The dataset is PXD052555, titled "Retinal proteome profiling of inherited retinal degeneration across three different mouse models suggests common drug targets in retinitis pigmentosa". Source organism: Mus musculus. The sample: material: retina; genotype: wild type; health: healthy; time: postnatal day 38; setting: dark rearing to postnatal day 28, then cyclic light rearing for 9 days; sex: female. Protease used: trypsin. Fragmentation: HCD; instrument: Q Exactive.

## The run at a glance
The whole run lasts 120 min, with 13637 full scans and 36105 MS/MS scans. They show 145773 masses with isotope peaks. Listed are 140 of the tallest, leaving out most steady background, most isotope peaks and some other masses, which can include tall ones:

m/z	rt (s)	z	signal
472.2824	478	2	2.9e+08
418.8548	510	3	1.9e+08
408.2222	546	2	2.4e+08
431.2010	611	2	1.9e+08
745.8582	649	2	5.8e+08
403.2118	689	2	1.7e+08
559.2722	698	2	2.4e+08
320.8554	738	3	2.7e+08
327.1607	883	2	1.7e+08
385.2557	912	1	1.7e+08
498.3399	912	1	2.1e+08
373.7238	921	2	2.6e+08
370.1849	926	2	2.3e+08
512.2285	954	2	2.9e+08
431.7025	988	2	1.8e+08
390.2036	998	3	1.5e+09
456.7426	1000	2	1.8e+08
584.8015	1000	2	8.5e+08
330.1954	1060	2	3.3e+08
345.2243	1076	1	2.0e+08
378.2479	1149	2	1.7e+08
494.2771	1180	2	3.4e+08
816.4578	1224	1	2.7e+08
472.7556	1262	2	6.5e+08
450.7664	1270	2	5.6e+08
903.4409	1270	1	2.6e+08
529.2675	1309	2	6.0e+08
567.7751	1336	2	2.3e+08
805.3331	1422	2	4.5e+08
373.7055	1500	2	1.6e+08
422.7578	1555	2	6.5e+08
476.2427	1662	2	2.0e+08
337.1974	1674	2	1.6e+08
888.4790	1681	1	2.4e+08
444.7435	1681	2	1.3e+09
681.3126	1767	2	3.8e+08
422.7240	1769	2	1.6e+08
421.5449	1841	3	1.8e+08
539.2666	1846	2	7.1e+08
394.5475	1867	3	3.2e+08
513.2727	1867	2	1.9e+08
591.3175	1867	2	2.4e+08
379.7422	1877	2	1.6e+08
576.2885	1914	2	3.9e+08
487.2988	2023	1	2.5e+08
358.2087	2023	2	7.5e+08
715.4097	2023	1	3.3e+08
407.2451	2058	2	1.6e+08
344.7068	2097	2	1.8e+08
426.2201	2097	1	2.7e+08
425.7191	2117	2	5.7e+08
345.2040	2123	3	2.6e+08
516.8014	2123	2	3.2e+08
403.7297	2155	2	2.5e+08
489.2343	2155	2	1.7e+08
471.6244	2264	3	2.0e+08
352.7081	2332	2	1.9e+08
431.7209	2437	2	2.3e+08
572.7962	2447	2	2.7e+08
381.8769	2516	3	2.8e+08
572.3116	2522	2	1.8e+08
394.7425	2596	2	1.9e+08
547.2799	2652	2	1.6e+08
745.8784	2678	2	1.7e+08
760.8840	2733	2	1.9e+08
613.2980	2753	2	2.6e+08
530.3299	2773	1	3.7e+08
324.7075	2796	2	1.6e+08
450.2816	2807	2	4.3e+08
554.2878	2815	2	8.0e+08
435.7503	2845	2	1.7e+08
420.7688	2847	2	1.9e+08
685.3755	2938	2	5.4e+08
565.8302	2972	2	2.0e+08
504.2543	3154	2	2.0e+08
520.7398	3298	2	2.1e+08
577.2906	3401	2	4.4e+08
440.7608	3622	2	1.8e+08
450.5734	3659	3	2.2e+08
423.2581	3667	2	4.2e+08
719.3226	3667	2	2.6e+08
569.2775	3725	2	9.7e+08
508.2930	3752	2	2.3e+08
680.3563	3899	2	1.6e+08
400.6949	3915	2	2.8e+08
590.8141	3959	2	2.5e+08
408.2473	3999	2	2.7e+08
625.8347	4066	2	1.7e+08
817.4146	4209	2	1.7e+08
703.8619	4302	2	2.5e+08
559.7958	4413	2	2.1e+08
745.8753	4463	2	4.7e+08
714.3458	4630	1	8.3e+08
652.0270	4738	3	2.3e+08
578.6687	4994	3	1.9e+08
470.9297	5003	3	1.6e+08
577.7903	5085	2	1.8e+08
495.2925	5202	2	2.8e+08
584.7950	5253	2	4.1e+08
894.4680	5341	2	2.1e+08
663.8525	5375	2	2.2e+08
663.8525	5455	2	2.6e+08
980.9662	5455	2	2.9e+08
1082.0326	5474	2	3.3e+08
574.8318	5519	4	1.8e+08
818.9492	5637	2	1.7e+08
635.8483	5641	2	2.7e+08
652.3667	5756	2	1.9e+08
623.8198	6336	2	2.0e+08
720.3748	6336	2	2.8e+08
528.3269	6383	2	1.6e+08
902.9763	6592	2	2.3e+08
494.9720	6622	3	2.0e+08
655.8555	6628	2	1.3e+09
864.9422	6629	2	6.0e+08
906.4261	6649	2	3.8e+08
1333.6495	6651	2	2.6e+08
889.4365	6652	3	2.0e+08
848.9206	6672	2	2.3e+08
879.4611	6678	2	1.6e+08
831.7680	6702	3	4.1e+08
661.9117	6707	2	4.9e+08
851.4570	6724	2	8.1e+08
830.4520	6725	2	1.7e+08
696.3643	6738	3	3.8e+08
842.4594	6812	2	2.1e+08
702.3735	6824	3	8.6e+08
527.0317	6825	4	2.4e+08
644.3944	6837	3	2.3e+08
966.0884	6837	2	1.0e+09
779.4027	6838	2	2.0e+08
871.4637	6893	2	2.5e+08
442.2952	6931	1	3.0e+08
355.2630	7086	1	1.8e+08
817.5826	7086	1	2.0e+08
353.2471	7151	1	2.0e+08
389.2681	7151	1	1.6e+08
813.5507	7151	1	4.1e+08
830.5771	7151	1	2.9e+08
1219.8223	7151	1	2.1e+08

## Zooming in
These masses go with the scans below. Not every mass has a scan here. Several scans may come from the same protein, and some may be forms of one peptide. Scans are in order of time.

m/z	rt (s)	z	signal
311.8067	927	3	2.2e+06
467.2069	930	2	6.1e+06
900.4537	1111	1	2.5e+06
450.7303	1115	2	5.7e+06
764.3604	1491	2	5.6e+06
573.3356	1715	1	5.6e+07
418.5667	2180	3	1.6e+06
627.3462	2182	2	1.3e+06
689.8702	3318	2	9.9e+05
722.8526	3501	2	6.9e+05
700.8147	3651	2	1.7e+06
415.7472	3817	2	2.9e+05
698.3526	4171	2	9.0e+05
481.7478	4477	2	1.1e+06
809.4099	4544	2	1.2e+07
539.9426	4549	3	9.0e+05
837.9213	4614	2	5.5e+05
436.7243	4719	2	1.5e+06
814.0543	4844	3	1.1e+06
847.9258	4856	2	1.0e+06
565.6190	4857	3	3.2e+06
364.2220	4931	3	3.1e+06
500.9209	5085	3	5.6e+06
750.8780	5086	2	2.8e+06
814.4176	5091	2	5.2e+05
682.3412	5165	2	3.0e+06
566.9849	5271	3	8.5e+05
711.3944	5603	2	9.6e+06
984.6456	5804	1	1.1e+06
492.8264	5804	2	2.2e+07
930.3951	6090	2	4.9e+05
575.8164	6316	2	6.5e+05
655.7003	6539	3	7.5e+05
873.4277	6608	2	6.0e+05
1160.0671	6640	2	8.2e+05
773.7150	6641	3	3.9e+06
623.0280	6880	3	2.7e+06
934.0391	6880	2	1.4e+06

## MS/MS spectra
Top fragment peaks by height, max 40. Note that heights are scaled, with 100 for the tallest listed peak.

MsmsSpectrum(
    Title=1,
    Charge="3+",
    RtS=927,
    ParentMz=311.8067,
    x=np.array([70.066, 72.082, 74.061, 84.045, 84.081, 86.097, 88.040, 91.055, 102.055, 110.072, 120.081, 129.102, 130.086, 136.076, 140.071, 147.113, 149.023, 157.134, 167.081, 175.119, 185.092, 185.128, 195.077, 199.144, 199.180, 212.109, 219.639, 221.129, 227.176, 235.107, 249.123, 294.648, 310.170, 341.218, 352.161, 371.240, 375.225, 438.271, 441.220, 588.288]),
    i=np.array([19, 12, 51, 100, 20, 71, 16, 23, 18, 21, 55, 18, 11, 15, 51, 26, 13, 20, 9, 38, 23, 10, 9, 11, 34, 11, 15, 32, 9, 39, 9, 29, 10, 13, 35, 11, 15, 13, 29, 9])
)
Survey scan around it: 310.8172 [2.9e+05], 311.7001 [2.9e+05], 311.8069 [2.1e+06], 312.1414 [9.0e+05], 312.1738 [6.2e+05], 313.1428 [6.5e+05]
Annotation: y1 (175.119), y3 (441.220), y4 (588.288), y4++ (294.648), y5++ (352.161), y3-H2O++ (212.109), a1 (102.055), imm T (74.061), imm E-H2O (84.045), imm D (88.040), imm H (110.072), imm F (120.081)
Top candidate: ETDFEHR (good, 95%)

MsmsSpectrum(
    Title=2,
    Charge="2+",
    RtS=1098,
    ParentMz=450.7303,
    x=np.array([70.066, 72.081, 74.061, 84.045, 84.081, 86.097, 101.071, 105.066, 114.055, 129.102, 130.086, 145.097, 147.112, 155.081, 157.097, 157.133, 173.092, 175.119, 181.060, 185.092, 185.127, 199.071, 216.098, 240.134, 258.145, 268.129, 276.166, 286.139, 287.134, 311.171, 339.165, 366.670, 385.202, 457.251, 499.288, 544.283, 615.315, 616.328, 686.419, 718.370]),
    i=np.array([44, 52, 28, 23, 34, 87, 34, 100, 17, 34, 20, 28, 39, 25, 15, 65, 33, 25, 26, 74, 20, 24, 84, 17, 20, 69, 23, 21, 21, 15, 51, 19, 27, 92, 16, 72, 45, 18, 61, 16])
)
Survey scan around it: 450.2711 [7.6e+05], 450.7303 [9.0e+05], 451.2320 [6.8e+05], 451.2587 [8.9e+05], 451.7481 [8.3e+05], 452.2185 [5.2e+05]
Annotation: y1 (175.119), y5 (457.251), y6 (544.283), y7 (615.315), b1 (114.055), b2 (185.092), b3 (286.139), y9-H2O++ (385.202), b3-H2O (268.129), b4-H2O (339.165), a2 (157.097), a3 (258.145), imm P (70.066), imm T (74.061)
Top candidate: (+42.01)-AATASPGAGR (firm, 99%)

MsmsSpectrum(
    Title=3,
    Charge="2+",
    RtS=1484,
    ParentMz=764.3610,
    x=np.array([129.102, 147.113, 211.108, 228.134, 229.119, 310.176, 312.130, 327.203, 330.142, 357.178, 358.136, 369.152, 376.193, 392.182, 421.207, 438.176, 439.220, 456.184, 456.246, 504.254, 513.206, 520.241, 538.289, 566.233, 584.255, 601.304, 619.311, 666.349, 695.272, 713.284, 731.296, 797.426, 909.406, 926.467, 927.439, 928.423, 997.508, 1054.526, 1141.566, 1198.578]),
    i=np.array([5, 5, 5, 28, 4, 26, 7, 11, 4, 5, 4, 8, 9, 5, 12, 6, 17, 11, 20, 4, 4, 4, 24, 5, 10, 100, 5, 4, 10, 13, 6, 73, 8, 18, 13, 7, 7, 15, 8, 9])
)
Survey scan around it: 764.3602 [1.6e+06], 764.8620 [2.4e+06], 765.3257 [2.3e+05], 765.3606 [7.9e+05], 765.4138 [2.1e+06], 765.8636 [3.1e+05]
Annotation: y3 (376.193), y5 (504.254), y6 (601.304), y8 (797.426), y9 (926.467), y10 (997.508), y11 (1054.526), y12 (1141.566), y13 (1198.578), b5 (330.142), b10 (731.296), b5-H2O (312.130), b6-H2O (369.152), b7-H2O (456.184), b8-H2O (513.206), b10-H2O (713.284), b12-H2O (909.406)
Top candidate: GGGGTGSGAEPVPGASNR (firm, 99%)

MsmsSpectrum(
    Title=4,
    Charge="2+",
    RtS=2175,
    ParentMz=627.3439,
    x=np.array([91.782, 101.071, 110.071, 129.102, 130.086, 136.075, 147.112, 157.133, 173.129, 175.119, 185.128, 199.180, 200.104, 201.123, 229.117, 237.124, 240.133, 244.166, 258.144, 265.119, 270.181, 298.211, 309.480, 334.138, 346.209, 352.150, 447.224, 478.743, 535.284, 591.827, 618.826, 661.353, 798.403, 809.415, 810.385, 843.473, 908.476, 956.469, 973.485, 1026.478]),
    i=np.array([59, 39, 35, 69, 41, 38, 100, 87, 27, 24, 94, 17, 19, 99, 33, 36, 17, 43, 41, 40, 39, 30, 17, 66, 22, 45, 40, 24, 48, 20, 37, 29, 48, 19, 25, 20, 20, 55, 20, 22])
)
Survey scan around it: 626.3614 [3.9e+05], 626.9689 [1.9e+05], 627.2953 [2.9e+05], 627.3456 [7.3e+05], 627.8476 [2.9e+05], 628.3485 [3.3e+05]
Annotation: y1 (147.112), y3 (346.209), y6 (661.353), y7 (798.403), y9 (956.469), y9++ (478.743), y10++ (535.284), y11++ (591.827), b2 (185.128), b3 (298.211), b8 (809.415), b9 (908.476), y1-H2O (129.102), y1-NH3 (130.086), y2-NH3 (258.144), a2 (157.133), precursor-NH3++ (618.826), int. LS-CO (173.129), int. AQ (200.104), int. LS (201.123), imm Q (101.071), imm H (110.071)
Top candidate: ALLSAHDTVAQK (firm, 99%)

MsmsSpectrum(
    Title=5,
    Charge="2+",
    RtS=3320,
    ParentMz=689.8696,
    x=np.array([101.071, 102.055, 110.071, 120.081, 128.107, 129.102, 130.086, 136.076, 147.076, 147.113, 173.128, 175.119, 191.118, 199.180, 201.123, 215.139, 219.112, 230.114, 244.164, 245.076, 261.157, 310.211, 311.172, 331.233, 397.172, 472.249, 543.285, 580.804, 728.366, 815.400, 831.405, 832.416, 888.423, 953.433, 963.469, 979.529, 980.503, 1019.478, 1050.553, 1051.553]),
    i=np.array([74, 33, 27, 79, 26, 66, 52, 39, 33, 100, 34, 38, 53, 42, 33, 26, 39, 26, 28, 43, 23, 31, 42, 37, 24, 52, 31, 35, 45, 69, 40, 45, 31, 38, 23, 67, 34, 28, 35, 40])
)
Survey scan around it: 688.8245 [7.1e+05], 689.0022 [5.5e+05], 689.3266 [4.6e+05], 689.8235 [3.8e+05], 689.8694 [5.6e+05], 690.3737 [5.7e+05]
Annotation: y1 (147.113), y3 (331.233), y9 (979.529), y10 (1050.553), b2 (201.123), y1-H2O (129.102), y1-NH3 (130.086), y11-H2O++ (580.804), b3-H2O (311.172), a2 (173.128), imm Q (101.071), imm F (120.081), y10 13C (1051.553)
Top candidate: VTQASSNNFVAIK (good, 90%)
Another precursor seems to contribute: EDLGFSGQAPAER/2 at m/z 688.83, with y1 (175.119), b2 (245.076), y4 (472.249), y5 (543.285), y7 (728.366), y8 (815.400)

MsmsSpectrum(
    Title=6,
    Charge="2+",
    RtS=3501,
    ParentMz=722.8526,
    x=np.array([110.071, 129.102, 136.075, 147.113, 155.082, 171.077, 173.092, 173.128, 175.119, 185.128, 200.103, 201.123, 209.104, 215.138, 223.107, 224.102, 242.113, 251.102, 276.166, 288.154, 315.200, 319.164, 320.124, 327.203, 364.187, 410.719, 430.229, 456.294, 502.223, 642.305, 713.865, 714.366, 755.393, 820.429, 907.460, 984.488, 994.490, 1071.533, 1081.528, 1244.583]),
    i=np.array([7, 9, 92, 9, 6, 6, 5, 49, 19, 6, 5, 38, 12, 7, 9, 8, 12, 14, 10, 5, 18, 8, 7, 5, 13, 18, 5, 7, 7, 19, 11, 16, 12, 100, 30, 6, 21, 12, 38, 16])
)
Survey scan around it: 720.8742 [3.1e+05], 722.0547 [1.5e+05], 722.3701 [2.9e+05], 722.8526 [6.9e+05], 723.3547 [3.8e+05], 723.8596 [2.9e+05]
Annotation: y1 (175.119), y2 (276.166), y8 (820.429), y8++ (410.719), y9 (907.460), y10 (994.490), y11 (1081.528), y12 (1244.583), b2 (201.123), b3 (364.187), a2 (173.128), int. PG (155.082), int. YS-CO (223.107), int. SPG-H2O (224.102), int. SPG (242.113), int. YS (251.102), imm Y (136.075)
Top candidate: SLYSSSPGGAYVTR (good, 90%)

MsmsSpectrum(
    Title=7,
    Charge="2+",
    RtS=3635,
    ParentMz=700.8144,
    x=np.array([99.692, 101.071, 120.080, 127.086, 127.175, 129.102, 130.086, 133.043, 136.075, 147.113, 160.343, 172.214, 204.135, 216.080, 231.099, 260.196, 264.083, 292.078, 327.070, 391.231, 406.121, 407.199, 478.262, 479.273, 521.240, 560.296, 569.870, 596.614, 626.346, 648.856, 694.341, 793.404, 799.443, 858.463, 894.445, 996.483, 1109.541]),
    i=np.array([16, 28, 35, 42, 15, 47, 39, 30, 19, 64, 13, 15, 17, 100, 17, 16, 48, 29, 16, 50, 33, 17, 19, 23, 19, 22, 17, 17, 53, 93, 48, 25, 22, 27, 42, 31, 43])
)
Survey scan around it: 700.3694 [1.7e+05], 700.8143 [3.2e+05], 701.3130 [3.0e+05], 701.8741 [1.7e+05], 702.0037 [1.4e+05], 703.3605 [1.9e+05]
Annotation: y1 (147.113), y3 (391.231), y4 (478.262), y6 (694.341), y7 (793.404), y8 (894.445), y10 (1109.541), b2 (292.078), b3 (406.121), y1-H2O (129.102), y1-NH3 (130.086), a1 (133.043), a2 (264.083), imm F (120.080)
Top candidate: C(+57.02)MNTTVSESPFK (firm, 99%)

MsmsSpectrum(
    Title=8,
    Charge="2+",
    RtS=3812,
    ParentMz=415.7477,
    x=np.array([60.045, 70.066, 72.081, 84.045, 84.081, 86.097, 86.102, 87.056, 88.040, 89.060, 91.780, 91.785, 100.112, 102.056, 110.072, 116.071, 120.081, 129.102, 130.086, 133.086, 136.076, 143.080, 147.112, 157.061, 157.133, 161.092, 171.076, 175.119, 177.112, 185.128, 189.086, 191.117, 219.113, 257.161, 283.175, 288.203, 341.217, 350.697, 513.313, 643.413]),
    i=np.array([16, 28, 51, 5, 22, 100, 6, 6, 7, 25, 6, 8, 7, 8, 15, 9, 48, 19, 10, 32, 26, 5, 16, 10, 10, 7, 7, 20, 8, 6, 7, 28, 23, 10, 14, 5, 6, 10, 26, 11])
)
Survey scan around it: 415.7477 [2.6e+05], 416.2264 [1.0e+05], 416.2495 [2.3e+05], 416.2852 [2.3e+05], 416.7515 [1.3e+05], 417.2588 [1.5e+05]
Annotation: y1 (175.119), y2 (288.203), y4 (513.313), y4++ (257.161), b2 (219.113), a2 (191.117), imm P (70.066), imm V (72.081), imm Q-NH3 (84.045), imm L/I (86.097), imm F (120.081)
Top candidate: AFVPQLR (tentative, 40%)

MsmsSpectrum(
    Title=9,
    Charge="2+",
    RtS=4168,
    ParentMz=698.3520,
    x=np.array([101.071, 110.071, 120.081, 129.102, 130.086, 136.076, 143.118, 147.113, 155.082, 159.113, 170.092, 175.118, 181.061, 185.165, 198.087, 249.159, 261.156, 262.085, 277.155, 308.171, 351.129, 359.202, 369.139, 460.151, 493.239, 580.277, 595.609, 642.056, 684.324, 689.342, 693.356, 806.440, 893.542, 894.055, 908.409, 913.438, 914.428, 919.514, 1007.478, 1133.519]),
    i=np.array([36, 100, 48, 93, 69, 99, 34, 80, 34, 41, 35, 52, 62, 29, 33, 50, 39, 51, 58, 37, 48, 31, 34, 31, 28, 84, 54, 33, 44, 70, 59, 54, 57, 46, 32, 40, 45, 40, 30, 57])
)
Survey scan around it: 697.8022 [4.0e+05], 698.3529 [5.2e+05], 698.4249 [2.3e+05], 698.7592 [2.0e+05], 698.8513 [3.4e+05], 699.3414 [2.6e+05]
Annotation: y1 (147.113), y2 (261.156), y4 (493.239), y5 (580.277), y6 (693.356), y7 (806.440), y8 (919.514), y1-H2O (129.102), y1-NH3 (130.086), b2-H2O (198.087), b4-NH3 (460.151), a1 (101.071), precursor-H2O++ (689.342)
Top candidate: QSC(+57.02)TILISTMNK (firm, 99%)

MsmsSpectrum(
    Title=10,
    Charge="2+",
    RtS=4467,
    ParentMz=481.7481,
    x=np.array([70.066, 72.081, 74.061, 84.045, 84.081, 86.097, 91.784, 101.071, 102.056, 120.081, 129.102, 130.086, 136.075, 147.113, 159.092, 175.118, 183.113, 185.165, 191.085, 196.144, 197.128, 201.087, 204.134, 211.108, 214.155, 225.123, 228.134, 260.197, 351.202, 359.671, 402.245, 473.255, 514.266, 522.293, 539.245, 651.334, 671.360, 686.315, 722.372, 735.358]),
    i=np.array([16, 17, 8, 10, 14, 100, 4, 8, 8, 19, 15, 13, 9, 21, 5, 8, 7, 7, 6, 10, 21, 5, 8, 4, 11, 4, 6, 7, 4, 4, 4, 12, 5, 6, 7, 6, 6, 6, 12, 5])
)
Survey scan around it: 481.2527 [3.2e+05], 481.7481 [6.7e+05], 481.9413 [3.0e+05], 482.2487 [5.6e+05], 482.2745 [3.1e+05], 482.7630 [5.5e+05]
Annotation: y1 (175.118), y3 (402.245), y5 (735.358), b2 (228.134), y5-CH4SO (671.360), y5-NH3++ (359.671), b2-NH3 (211.108), imm L/I (86.097), imm W (159.092)
Top candidate: LNWM(+15.99)NLR (good, 85%)

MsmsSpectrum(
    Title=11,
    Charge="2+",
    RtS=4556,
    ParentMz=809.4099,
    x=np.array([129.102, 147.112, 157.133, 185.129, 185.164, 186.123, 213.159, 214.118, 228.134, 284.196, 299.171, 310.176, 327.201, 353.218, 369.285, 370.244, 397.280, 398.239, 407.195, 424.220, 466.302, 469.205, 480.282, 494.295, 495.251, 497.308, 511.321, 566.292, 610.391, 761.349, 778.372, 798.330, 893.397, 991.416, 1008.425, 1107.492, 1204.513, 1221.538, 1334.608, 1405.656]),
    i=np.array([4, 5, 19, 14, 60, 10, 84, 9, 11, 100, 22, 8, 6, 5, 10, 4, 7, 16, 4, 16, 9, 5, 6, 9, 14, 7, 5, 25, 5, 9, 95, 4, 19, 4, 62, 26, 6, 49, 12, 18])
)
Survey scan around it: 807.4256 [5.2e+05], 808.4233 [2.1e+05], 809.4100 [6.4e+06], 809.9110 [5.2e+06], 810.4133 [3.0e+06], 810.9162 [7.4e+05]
Annotation: y1 (147.112), y2 (310.176), y3 (424.220), y4 (495.251), y5 (566.292), y7 (778.372), y8 (893.397), y9 (1008.425), y10 (1107.492), y11 (1221.538), y12 (1334.608), y13 (1405.656), b2 (213.159), b3 (284.196), b4 (397.280), b5 (511.321), b6 (610.391), y1-H2O (129.102), y3-NH3 (407.195), y7-NH3 (761.349), y11-NH3 (1204.513), b5-NH3 (494.295), a2 (185.164), a4 (369.285), int. IA-CO (157.133), int. IA (185.129), int. NV-CO (186.123), int. NV (214.118), int. IN (228.134), int. AIN (299.171), int. INV (327.201), int. AINV (398.239), int. PDAAN (469.205)
Top candidate: VIAINVDDPDAANYK (firm, 99%)

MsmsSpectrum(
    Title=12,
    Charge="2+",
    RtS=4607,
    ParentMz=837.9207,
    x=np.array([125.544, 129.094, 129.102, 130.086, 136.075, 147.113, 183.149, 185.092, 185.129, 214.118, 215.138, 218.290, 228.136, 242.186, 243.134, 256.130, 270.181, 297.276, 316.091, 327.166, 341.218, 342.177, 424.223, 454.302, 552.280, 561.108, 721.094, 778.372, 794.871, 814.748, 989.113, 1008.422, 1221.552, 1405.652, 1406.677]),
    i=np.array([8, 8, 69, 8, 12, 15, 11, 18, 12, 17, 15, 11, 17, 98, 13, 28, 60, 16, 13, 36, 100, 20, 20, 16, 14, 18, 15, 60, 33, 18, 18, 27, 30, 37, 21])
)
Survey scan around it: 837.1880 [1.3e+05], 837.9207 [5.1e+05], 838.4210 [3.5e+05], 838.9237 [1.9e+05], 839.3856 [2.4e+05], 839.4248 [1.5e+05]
Relative to scan 11, the neutral mass is about 57.02 Da heavier. Shared peaks include scan 11's y1, y3, y7, y9 and y13. Shifted by that mass: that scan's b2 to 270.181, b3 to 341.218, b4 to 454.302.
Annotation: y1 (147.113), y3 (424.223), y7 (778.372), y9 (1008.422), y13 (1405.652), b2 (270.181), b3 (341.218), b4 (454.302), y1-NH3 (130.086), a1 (129.102), a2 (242.186), int. IA (185.129), int. NV (214.118), int. IN (228.136), imm Y (136.075)
Top candidate: (+57.02)-VIAINVDDPDAANYK (fair, 65%)

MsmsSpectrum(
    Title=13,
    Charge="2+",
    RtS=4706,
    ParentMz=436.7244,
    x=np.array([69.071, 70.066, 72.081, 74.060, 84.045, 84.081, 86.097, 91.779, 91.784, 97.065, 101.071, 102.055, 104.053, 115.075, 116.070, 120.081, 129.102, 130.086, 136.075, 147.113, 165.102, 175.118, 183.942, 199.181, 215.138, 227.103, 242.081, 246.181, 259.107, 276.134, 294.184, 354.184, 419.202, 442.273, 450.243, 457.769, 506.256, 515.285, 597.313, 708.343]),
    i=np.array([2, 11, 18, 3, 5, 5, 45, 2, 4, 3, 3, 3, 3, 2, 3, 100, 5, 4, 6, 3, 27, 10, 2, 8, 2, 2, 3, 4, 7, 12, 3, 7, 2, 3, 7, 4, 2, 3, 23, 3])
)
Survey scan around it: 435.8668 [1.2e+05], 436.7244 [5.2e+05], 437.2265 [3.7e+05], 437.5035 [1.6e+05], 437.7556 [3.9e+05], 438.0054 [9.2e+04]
Annotation: none
Top candidate: unknown

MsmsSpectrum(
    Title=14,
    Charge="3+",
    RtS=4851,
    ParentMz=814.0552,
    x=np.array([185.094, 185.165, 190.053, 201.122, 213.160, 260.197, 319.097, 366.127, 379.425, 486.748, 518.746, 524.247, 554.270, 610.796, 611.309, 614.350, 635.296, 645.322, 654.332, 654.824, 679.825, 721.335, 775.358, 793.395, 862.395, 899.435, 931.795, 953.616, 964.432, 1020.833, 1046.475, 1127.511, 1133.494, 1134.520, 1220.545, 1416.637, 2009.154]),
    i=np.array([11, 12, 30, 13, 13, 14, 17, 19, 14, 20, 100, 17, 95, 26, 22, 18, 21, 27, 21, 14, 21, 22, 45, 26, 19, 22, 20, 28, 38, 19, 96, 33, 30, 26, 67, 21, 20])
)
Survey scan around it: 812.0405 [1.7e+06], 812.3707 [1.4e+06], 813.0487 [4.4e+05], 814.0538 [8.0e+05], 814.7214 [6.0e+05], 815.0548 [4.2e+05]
Annotation: y2 (260.197), y6 (775.358), y7 (862.395), y9 (1046.475), y10 (1133.494), y11 (1220.545), b1 (190.053), b2 (319.097), b7 (899.435), b8++ (518.746), b9++ (554.270), b10++ (610.796), b11++ (654.332), b11-H2O++ (645.322), int. SP (185.094), int. LS (201.122)
Top candidate: (+42.01)-M(+15.99)EVPRLDHALSSPSSPC(+57.02)EEIK (firm, 99%)

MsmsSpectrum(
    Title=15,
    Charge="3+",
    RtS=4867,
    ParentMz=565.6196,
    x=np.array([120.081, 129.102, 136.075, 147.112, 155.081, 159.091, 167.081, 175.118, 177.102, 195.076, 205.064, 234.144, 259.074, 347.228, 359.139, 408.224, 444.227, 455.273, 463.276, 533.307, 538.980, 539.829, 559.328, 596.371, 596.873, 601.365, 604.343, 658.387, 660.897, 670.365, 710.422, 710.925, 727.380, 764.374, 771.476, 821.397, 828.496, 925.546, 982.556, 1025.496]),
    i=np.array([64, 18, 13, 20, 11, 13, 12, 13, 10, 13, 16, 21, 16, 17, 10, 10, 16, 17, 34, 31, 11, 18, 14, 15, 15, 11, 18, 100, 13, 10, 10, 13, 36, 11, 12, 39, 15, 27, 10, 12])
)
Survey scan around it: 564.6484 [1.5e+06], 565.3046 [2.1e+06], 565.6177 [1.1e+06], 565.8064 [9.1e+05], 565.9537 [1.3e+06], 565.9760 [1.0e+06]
Annotation: y1 (147.112), y2 (234.144), y3 (347.228), y4 (533.307), y5 (604.343), y6 (764.374), y7 (821.397), y9 (1025.496), b4 (455.273), b6 (670.365), b7 (727.380), y1-H2O (129.102), imm F (120.081), imm W (159.091)
Top candidate: ARLNSQGFGC(+57.02)AWLSK (firm, 99%)

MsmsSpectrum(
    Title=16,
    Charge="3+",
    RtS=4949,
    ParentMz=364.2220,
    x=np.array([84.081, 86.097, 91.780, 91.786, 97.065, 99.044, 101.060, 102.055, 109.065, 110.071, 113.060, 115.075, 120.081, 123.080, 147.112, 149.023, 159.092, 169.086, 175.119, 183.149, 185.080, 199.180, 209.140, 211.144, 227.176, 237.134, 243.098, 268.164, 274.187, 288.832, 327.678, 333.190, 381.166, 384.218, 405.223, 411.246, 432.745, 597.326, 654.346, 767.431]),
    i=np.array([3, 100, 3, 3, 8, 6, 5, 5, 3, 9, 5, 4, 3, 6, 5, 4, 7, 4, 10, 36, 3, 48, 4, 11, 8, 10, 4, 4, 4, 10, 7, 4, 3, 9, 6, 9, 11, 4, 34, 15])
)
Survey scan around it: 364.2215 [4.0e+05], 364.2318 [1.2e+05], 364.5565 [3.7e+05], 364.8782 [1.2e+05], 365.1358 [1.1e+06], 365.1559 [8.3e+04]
Annotation: y1 (175.119), y2 (274.187), y3 (411.246), y4 (597.326), y5 (654.346), y5++ (327.678), y6 (767.431), y6++ (384.218), y7++ (432.745), y7+++ (288.832), b2 (227.176), a2 (199.180), int. IP-CO (183.149), int. HV-CO (209.140), int. IP (211.144), int. HV (237.134), int. PLG (268.164), int. GWH (381.166), imm L/I (86.097), imm H (110.071), imm W (159.092)
Top candidate: LIPLGWHVR (firm, 99%)

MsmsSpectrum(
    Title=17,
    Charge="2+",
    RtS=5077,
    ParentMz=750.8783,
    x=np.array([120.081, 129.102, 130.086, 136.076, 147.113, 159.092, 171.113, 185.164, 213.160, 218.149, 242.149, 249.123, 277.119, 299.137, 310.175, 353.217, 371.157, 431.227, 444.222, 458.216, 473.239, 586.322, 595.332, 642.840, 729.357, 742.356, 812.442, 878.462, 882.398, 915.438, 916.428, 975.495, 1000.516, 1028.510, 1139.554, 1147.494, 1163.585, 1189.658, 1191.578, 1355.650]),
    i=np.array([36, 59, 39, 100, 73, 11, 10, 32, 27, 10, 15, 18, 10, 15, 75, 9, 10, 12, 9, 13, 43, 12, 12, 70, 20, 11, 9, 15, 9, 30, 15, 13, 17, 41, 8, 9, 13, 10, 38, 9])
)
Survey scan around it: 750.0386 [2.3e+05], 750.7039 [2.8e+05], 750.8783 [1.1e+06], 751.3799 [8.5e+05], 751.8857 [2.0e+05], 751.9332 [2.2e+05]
Annotation: y1 (147.113), y2 (310.175), y3 (473.239), y4 (586.322), y9++ (642.840), b6 (729.357), b7 (915.438), b7++ (458.216), b8 (1028.510), b9 (1191.578), y1-H2O (129.102), y1-NH3 (130.086), a8 (1000.516), a9 (1163.585), imm Y (136.076), imm W (159.092)
Top candidate: TDERLNWIYYK (firm, 99%)

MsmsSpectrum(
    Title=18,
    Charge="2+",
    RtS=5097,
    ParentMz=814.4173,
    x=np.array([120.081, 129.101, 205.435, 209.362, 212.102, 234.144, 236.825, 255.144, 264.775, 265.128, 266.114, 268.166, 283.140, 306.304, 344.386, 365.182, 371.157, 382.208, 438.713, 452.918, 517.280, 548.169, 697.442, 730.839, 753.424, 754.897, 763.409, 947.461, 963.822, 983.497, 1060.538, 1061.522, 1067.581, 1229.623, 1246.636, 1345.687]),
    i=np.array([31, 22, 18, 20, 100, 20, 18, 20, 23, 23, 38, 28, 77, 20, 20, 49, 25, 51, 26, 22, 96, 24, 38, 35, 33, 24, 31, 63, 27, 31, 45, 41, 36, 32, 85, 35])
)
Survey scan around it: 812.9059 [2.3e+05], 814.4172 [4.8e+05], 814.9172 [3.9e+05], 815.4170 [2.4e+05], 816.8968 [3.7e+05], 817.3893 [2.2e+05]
Annotation: y4 (517.280), y8 (947.461), y9 (1060.538), y10 (1246.636), y11 (1345.687), b2 (212.102), b3 (283.140), b4 (382.208), b9 (983.497), y1-H2O (129.101), b3-H2O (265.128), b3-NH3 (266.114), b4-NH3 (365.182), a3 (255.144), int. PAV (268.166)
Top candidate: NPAVWLNTSQPLC(+57.02)K (firm, 99%)

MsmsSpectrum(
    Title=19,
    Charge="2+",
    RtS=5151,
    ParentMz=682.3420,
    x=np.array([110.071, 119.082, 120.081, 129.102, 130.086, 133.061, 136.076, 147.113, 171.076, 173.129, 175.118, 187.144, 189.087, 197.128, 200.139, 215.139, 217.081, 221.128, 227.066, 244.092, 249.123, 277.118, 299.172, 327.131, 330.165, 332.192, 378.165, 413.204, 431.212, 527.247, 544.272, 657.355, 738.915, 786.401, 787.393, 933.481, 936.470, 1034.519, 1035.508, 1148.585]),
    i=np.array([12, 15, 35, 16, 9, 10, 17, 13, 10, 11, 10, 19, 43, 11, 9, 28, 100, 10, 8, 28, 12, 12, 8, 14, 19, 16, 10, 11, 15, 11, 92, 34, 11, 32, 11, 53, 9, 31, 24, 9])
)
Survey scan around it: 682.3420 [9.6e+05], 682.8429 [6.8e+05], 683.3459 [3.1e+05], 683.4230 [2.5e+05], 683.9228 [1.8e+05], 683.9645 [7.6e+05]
Annotation: none
Top candidate: not identified

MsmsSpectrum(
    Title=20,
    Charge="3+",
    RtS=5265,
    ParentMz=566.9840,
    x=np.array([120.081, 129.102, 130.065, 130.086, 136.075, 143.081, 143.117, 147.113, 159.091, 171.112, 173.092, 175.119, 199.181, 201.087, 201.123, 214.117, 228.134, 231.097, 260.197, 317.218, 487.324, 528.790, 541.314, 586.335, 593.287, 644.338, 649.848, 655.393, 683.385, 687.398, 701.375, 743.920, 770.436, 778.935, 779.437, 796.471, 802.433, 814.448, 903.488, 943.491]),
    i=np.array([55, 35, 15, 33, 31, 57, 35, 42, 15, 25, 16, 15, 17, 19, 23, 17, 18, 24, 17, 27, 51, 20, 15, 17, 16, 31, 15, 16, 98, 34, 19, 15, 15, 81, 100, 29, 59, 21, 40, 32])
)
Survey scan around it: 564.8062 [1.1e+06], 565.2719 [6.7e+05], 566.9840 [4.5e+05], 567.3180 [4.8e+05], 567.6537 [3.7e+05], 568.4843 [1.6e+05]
Annotation: y1 (147.113), y2 (260.197), y3 (317.218), y5 (487.324), y7 (687.398), y8 (802.433), y9 (903.488), y15++ (778.935), y16++ (814.448), b2 (143.081), b3 (214.117), b7 (683.385), b8 (796.471), y1-H2O (129.102), y1-NH3 (130.086), y15-NH3++ (770.436), b8-NH3 (779.437), int. GL-CO (143.117), int. GL (171.112), int. AE-CO (173.092), int. AE (201.087), int. GLG (228.134)
Top candidate: AAALRAEITDAEGLGLK (firm, 99%)

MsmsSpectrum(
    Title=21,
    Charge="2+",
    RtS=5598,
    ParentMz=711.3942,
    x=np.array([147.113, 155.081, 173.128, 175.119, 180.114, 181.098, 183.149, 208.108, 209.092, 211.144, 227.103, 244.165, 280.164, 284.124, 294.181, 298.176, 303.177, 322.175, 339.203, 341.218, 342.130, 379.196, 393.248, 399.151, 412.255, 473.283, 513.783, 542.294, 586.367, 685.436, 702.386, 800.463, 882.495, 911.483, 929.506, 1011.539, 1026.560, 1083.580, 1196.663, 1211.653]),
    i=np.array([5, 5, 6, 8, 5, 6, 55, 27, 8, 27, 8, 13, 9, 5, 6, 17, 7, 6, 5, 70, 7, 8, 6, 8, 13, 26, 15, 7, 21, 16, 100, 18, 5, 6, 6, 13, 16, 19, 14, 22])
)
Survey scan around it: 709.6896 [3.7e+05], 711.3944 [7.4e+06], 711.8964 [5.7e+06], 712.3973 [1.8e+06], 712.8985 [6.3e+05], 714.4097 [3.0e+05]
Annotation: y1 (175.119), y2 (303.177), y4 (473.283), y5 (586.367), y6 (685.436), y7 (800.463), y8 (929.506), y9 (1026.560), y9++ (513.783), y10 (1083.580), y10++ (542.294), y11 (1196.663), b3 (339.203), b2-H2O (208.108), b2-NH3 (209.092), b3-NH3 (322.175), b4-NH3 (379.196), precursor-H2O++ (702.386), int. GP (155.081), int. PI-CO (183.149), int. PI (211.144), int. PE (227.103), int. GPE (284.124), int. PED (342.130), int. GPED (399.151), int. LGLQ (412.255)
Top candidate: QPIGPEDVLGLQR (firm, 99%)

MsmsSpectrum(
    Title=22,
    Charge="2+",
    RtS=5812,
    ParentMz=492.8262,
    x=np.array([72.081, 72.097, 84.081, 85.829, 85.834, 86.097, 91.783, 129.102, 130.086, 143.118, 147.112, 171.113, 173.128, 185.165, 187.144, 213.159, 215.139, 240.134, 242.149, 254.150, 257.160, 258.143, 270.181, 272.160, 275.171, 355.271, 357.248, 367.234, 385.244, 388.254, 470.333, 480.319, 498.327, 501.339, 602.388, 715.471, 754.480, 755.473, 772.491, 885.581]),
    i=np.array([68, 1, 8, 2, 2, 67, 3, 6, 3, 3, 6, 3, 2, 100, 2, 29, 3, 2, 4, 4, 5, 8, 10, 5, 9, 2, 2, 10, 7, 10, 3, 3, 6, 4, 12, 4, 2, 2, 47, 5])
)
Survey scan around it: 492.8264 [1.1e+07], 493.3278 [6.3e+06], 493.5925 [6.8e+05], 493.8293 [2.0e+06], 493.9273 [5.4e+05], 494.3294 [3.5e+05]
Annotation: y1 (147.112), y2 (275.171), y3 (388.254), y4 (501.339), y5 (602.388), y6 (715.471), y7 (772.491), y8 (885.581), b2 (213.159), b3 (270.181), y1-H2O (129.102), y1-NH3 (130.086), y2-H2O (257.160), y2-NH3 (258.143), y7-H2O (754.480), a2 (185.165), int. LG-CO (143.118), int. LG (171.113), int. LT-CO (187.144), int. LT (215.139), int. LQ (242.149), int. GLT-H2O (254.150), int. GLT (272.160), int. LGLT (385.244), imm V (72.081), imm K-NH3 (84.081), imm L/I (86.097)
Top candidate: VLGLTLLQK (firm, 99%)

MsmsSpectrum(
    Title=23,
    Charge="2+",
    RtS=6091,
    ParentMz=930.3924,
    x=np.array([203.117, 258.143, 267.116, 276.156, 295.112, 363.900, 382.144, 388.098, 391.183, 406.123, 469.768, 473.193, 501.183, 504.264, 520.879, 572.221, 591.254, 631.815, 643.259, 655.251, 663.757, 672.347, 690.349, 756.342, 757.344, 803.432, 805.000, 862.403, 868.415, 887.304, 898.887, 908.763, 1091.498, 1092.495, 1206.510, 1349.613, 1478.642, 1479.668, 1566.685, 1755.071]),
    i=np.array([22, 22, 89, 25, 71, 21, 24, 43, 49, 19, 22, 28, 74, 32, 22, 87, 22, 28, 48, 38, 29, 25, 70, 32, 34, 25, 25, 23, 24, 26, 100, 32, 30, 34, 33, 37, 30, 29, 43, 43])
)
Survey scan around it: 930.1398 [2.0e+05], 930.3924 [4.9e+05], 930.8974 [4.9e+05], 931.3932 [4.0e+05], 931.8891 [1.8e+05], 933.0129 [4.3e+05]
Annotation: y2 (276.156), y3 (391.183), y4 (504.264), y5 (690.349), y6 (803.432), y8 (1092.495), y11 (1349.613), y12 (1478.642), b2 (295.112), b3 (382.144), y2-H2O (258.143), a2 (267.116)
Top candidate: M(+15.99)FSEADAC(+57.02)ELWIDEK (firm, 99%)

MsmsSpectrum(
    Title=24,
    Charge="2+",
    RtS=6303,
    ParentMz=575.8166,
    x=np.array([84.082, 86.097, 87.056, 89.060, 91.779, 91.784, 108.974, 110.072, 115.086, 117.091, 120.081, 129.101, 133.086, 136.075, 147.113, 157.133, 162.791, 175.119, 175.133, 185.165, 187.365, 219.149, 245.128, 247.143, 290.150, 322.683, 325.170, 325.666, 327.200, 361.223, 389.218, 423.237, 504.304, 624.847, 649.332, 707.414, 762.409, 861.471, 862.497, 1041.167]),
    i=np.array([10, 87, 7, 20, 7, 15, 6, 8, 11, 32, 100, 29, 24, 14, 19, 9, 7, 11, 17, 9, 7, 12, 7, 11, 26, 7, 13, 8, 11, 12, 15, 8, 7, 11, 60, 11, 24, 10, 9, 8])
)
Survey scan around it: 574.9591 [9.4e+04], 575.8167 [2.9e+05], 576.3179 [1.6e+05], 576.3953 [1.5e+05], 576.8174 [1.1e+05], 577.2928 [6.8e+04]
Annotation: y1 (175.119), y3 (423.237), y5 (649.332), y5++ (325.170), y6 (762.409), y7 (861.471), b3 (290.150), b4 (389.218), a2 (115.086), a4 (361.223), int. FV-CO (219.149), int. FV (247.143), imm L/I (86.097), imm F (120.081)
Top candidate: AAFVLPEFTR (firm, 99%)

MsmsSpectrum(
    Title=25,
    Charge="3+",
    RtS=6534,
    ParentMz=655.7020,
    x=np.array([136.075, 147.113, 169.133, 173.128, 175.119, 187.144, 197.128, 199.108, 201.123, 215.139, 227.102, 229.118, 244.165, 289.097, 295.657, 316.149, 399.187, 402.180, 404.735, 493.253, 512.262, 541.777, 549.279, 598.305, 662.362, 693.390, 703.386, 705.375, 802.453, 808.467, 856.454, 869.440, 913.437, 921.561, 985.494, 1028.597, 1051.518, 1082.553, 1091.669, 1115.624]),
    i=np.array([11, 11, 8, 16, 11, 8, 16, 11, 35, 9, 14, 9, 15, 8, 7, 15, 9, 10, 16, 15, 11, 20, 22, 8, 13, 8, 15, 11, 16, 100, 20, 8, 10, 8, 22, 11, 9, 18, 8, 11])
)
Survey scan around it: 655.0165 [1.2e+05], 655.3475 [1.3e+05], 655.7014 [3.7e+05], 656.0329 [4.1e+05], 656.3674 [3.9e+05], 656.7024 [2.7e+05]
Annotation: y1 (147.113), y3++ (187.144), y7 (808.467), y7++ (404.735), y8 (921.561), y10 (1091.669), b2 (201.123), b3 (316.149), b9-H2O (913.437), a2 (173.128), int. C(+57.02)AG (289.097), int. IC(+57.02)AG (402.180), int. PSNHL (549.279), int. PSNHLL (662.362)
Top candidate: ISDLTIC(+57.02)AGLIPSNHLLK (good, 90%)

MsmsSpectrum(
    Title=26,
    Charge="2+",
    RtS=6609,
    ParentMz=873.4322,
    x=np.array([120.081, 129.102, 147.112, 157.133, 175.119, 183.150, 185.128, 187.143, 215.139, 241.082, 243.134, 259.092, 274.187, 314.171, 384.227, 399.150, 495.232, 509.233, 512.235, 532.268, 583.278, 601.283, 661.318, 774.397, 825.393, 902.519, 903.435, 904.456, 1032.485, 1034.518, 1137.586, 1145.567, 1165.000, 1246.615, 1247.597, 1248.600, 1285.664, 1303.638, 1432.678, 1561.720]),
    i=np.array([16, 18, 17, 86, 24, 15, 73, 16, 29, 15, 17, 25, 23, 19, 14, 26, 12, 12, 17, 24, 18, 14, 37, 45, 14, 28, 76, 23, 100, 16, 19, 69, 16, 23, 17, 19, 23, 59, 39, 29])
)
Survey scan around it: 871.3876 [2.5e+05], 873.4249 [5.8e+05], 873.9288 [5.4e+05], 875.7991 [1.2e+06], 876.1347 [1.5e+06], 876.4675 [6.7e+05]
Annotation: y1 (175.119), y2 (274.187), y4 (532.268), y5 (661.318), y6 (774.397), y7 (903.435), y8 (1032.485), y9 (1145.567), y10 (1246.615), y11 (1303.638), y12 (1432.678), y13 (1561.720), b2 (185.128), b3 (314.171), b6 (601.283), b8-H2O (825.393), a2 (157.133), int. TL-CO (187.143), int. TL (215.139), int. EE-H2O (241.082), int. IE (243.134), int. EE (259.092)
Top candidate: AIEEGTLEEIEEEVR (good, 90%)

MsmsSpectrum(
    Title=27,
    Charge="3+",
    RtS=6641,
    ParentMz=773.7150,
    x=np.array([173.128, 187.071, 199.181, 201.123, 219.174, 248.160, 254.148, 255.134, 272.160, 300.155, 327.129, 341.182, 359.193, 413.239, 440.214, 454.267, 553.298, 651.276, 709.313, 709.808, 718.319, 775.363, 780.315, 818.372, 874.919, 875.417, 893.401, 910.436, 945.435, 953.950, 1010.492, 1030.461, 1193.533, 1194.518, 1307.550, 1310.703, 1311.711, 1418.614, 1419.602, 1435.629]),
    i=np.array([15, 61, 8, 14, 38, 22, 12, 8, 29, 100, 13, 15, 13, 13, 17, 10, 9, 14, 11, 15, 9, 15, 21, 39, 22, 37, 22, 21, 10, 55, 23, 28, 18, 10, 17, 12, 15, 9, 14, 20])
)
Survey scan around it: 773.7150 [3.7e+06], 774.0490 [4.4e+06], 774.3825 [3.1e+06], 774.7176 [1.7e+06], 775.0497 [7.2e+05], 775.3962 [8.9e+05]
Annotation: y2 (248.160), y5 (651.276), y6 (780.315), y7 (893.401), y8 (1030.461), y9 (1193.533), y11 (1435.629), y11++ (718.319), y13++ (818.372), y14++ (874.919), y15++ (910.436), y16++ (953.950), y17++ (1010.492), b2 (187.071), b3 (300.155), b4 (413.239), y3-H2O (359.193), y11-H2O++ (709.313), y11-NH3++ (709.808), y16-NH3++ (945.435), b6-H2O (553.298), a3 (272.160), int. LS-CO (173.128), int. LS (201.123), y14++ 13C (875.417)
Top candidate: DALLSALSIQNYHLEC(+57.02)NETK (firm, 99%)

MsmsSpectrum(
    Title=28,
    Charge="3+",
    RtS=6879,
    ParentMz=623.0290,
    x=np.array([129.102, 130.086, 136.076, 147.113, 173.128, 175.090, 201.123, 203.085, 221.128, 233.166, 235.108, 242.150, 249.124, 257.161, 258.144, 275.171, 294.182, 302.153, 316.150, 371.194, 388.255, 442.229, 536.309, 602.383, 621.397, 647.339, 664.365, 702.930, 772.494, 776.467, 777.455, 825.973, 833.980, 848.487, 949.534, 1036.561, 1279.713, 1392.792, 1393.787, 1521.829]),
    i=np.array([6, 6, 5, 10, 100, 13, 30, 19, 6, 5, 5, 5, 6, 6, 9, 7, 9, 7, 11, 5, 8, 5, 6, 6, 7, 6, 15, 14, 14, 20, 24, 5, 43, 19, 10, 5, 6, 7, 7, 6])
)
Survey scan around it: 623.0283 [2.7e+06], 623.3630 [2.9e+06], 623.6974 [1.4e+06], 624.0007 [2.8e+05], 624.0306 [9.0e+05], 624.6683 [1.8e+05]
Against scan 22, the neutral mass is about 882.43 Da heavier. Recurring here: scan 22's y1, y2, y3, y5 and y7.
Annotation: y1 (147.113), y2 (275.171), y3 (388.255), y5 (602.383), y7 (772.494), y11++ (621.397), y12++ (702.930), y13++ (776.467), y14++ (833.980), b2 (201.123), b3 (316.150), y1-H2O (129.102), y1-NH3 (130.086), y2-H2O (257.161), y2-NH3 (258.144), a2 (173.128), int. LQ (242.150), imm Y (136.076)
Top candidate: SLDFYTRVLGLTLLQK (firm, 99%)

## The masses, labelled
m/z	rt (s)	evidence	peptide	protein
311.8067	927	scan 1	ETDFEHR	Pfkl
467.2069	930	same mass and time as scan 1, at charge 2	ETDFEHR	Pfkl
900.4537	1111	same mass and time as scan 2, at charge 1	(+42.01)-AATASPGAGR	Slc25a11
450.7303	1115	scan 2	(+42.01)-AATASPGAGR	Slc25a11
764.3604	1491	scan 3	GGGGTGSGAEPVPGASNR	Unc119
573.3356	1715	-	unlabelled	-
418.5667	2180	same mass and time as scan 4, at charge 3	ALLSAHDTVAQK	Mpp4
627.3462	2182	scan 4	ALLSAHDTVAQK	Mpp4
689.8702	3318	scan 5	VTQASSNNFVAIK	Ubxn4
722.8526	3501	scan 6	SLYSSSPGGAYVTR	Vim
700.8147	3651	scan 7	C(+57.02)MNTTVSESPFK	Ppa1
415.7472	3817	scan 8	AFVPQLR (only a guess)	Smarca4, if the peptide is right
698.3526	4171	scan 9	QSC(+57.02)TILISTMNK	Dctn1
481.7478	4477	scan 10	LNWM(+15.99)NLR	Pde6d
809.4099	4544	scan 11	VIAINVDDPDAANYK	Ppa1
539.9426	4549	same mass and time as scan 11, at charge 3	VIAINVDDPDAANYK	Ppa1
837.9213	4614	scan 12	(+57.02)-VIAINVDDPDAANYK (uncertain)	Ppa1, if the peptide is right
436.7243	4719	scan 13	unlabelled	-
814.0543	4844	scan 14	(+42.01)-M(+15.99)EVPRLDHALSSPSSPC(+57.02)EEIK	Phyhipl
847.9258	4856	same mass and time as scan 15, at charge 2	ARLNSQGFGC(+57.02)AWLSK	Rs1
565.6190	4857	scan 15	ARLNSQGFGC(+57.02)AWLSK	Rs1
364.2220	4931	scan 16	LIPLGWHVR	Rs1
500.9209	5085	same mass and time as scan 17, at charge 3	TDERLNWIYYK	Rs1
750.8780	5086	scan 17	TDERLNWIYYK	Rs1
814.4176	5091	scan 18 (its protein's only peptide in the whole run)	NPAVWLNTSQPLC(+57.02)K	Mbd2 (rests on one peptide)
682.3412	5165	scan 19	unlabelled	-
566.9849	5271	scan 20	AAALRAEITDAEGLGLK	Dctn1
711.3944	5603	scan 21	QPIGPEDVLGLQR	Unc119
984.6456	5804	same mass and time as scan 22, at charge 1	VLGLTLLQK	Glo1
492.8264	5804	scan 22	VLGLTLLQK	Glo1
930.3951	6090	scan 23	M(+15.99)FSEADAC(+57.02)ELWIDEK	Sptbn1
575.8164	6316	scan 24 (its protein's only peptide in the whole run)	AAFVLPEFTR	Srm (rests on one peptide)
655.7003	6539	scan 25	ISDLTIC(+57.02)AGLIPSNHLLK	Mpp4
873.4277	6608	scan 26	AIEEGTLEEIEEEVR	Smarca4
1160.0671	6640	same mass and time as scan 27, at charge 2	DALLSALSIQNYHLEC(+57.02)NETK	Sptbn1
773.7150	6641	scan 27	DALLSALSIQNYHLEC(+57.02)NETK	Sptbn1
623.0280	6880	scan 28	SLDFYTRVLGLTLLQK	Glo1
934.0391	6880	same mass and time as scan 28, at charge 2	SLDFYTRVLGLTLLQK	Glo1

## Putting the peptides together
- Scans 3 and 21: 2 peptides of Protein unc-119 homolog A (Unc119, Q9Z2R6). These scans cover residues 6-23 and 58-70 of its 240 residues.
- Scans 4 and 25: 2 peptides of MAGUK p55 subfamily member 4 (Mpp4, Q6P7F1). These scans cover residues 120-131 and 291-308 of its 635 residues.
- Scans 7 and 11: 2 peptides of Inorganic pyrophosphatase (Ppa1, Q9D819). These scans cover residues 156-170 and 242-253 of its 289 residues. Scan 12 may belong here too.
- Scans 9 and 20: 2 peptides of Dynactin subunit 1 (Dctn1, O08788). These scans cover residues 891-902 and 928-944 of its 1281 residues.
- Scans 15, 16 and 17: 3 peptides of Retinoschisin (Rs1, Q9Z1L4). These scans cover residues 101-115, 157-167 and 201-209 of its 224 residues.
- Scans 22 and 28: 2 peptides of Lactoylglutathione lyase (Glo1, Q9CPU0). These scans cover residues 45-60 of its 184 residues.
- Scans 23 and 27: 2 peptides of Spectrin beta chain, non-erythrocytic 1 (Sptbn1, Q62261). These scans cover residues 854-868 and 949-968 of its 2363 residues.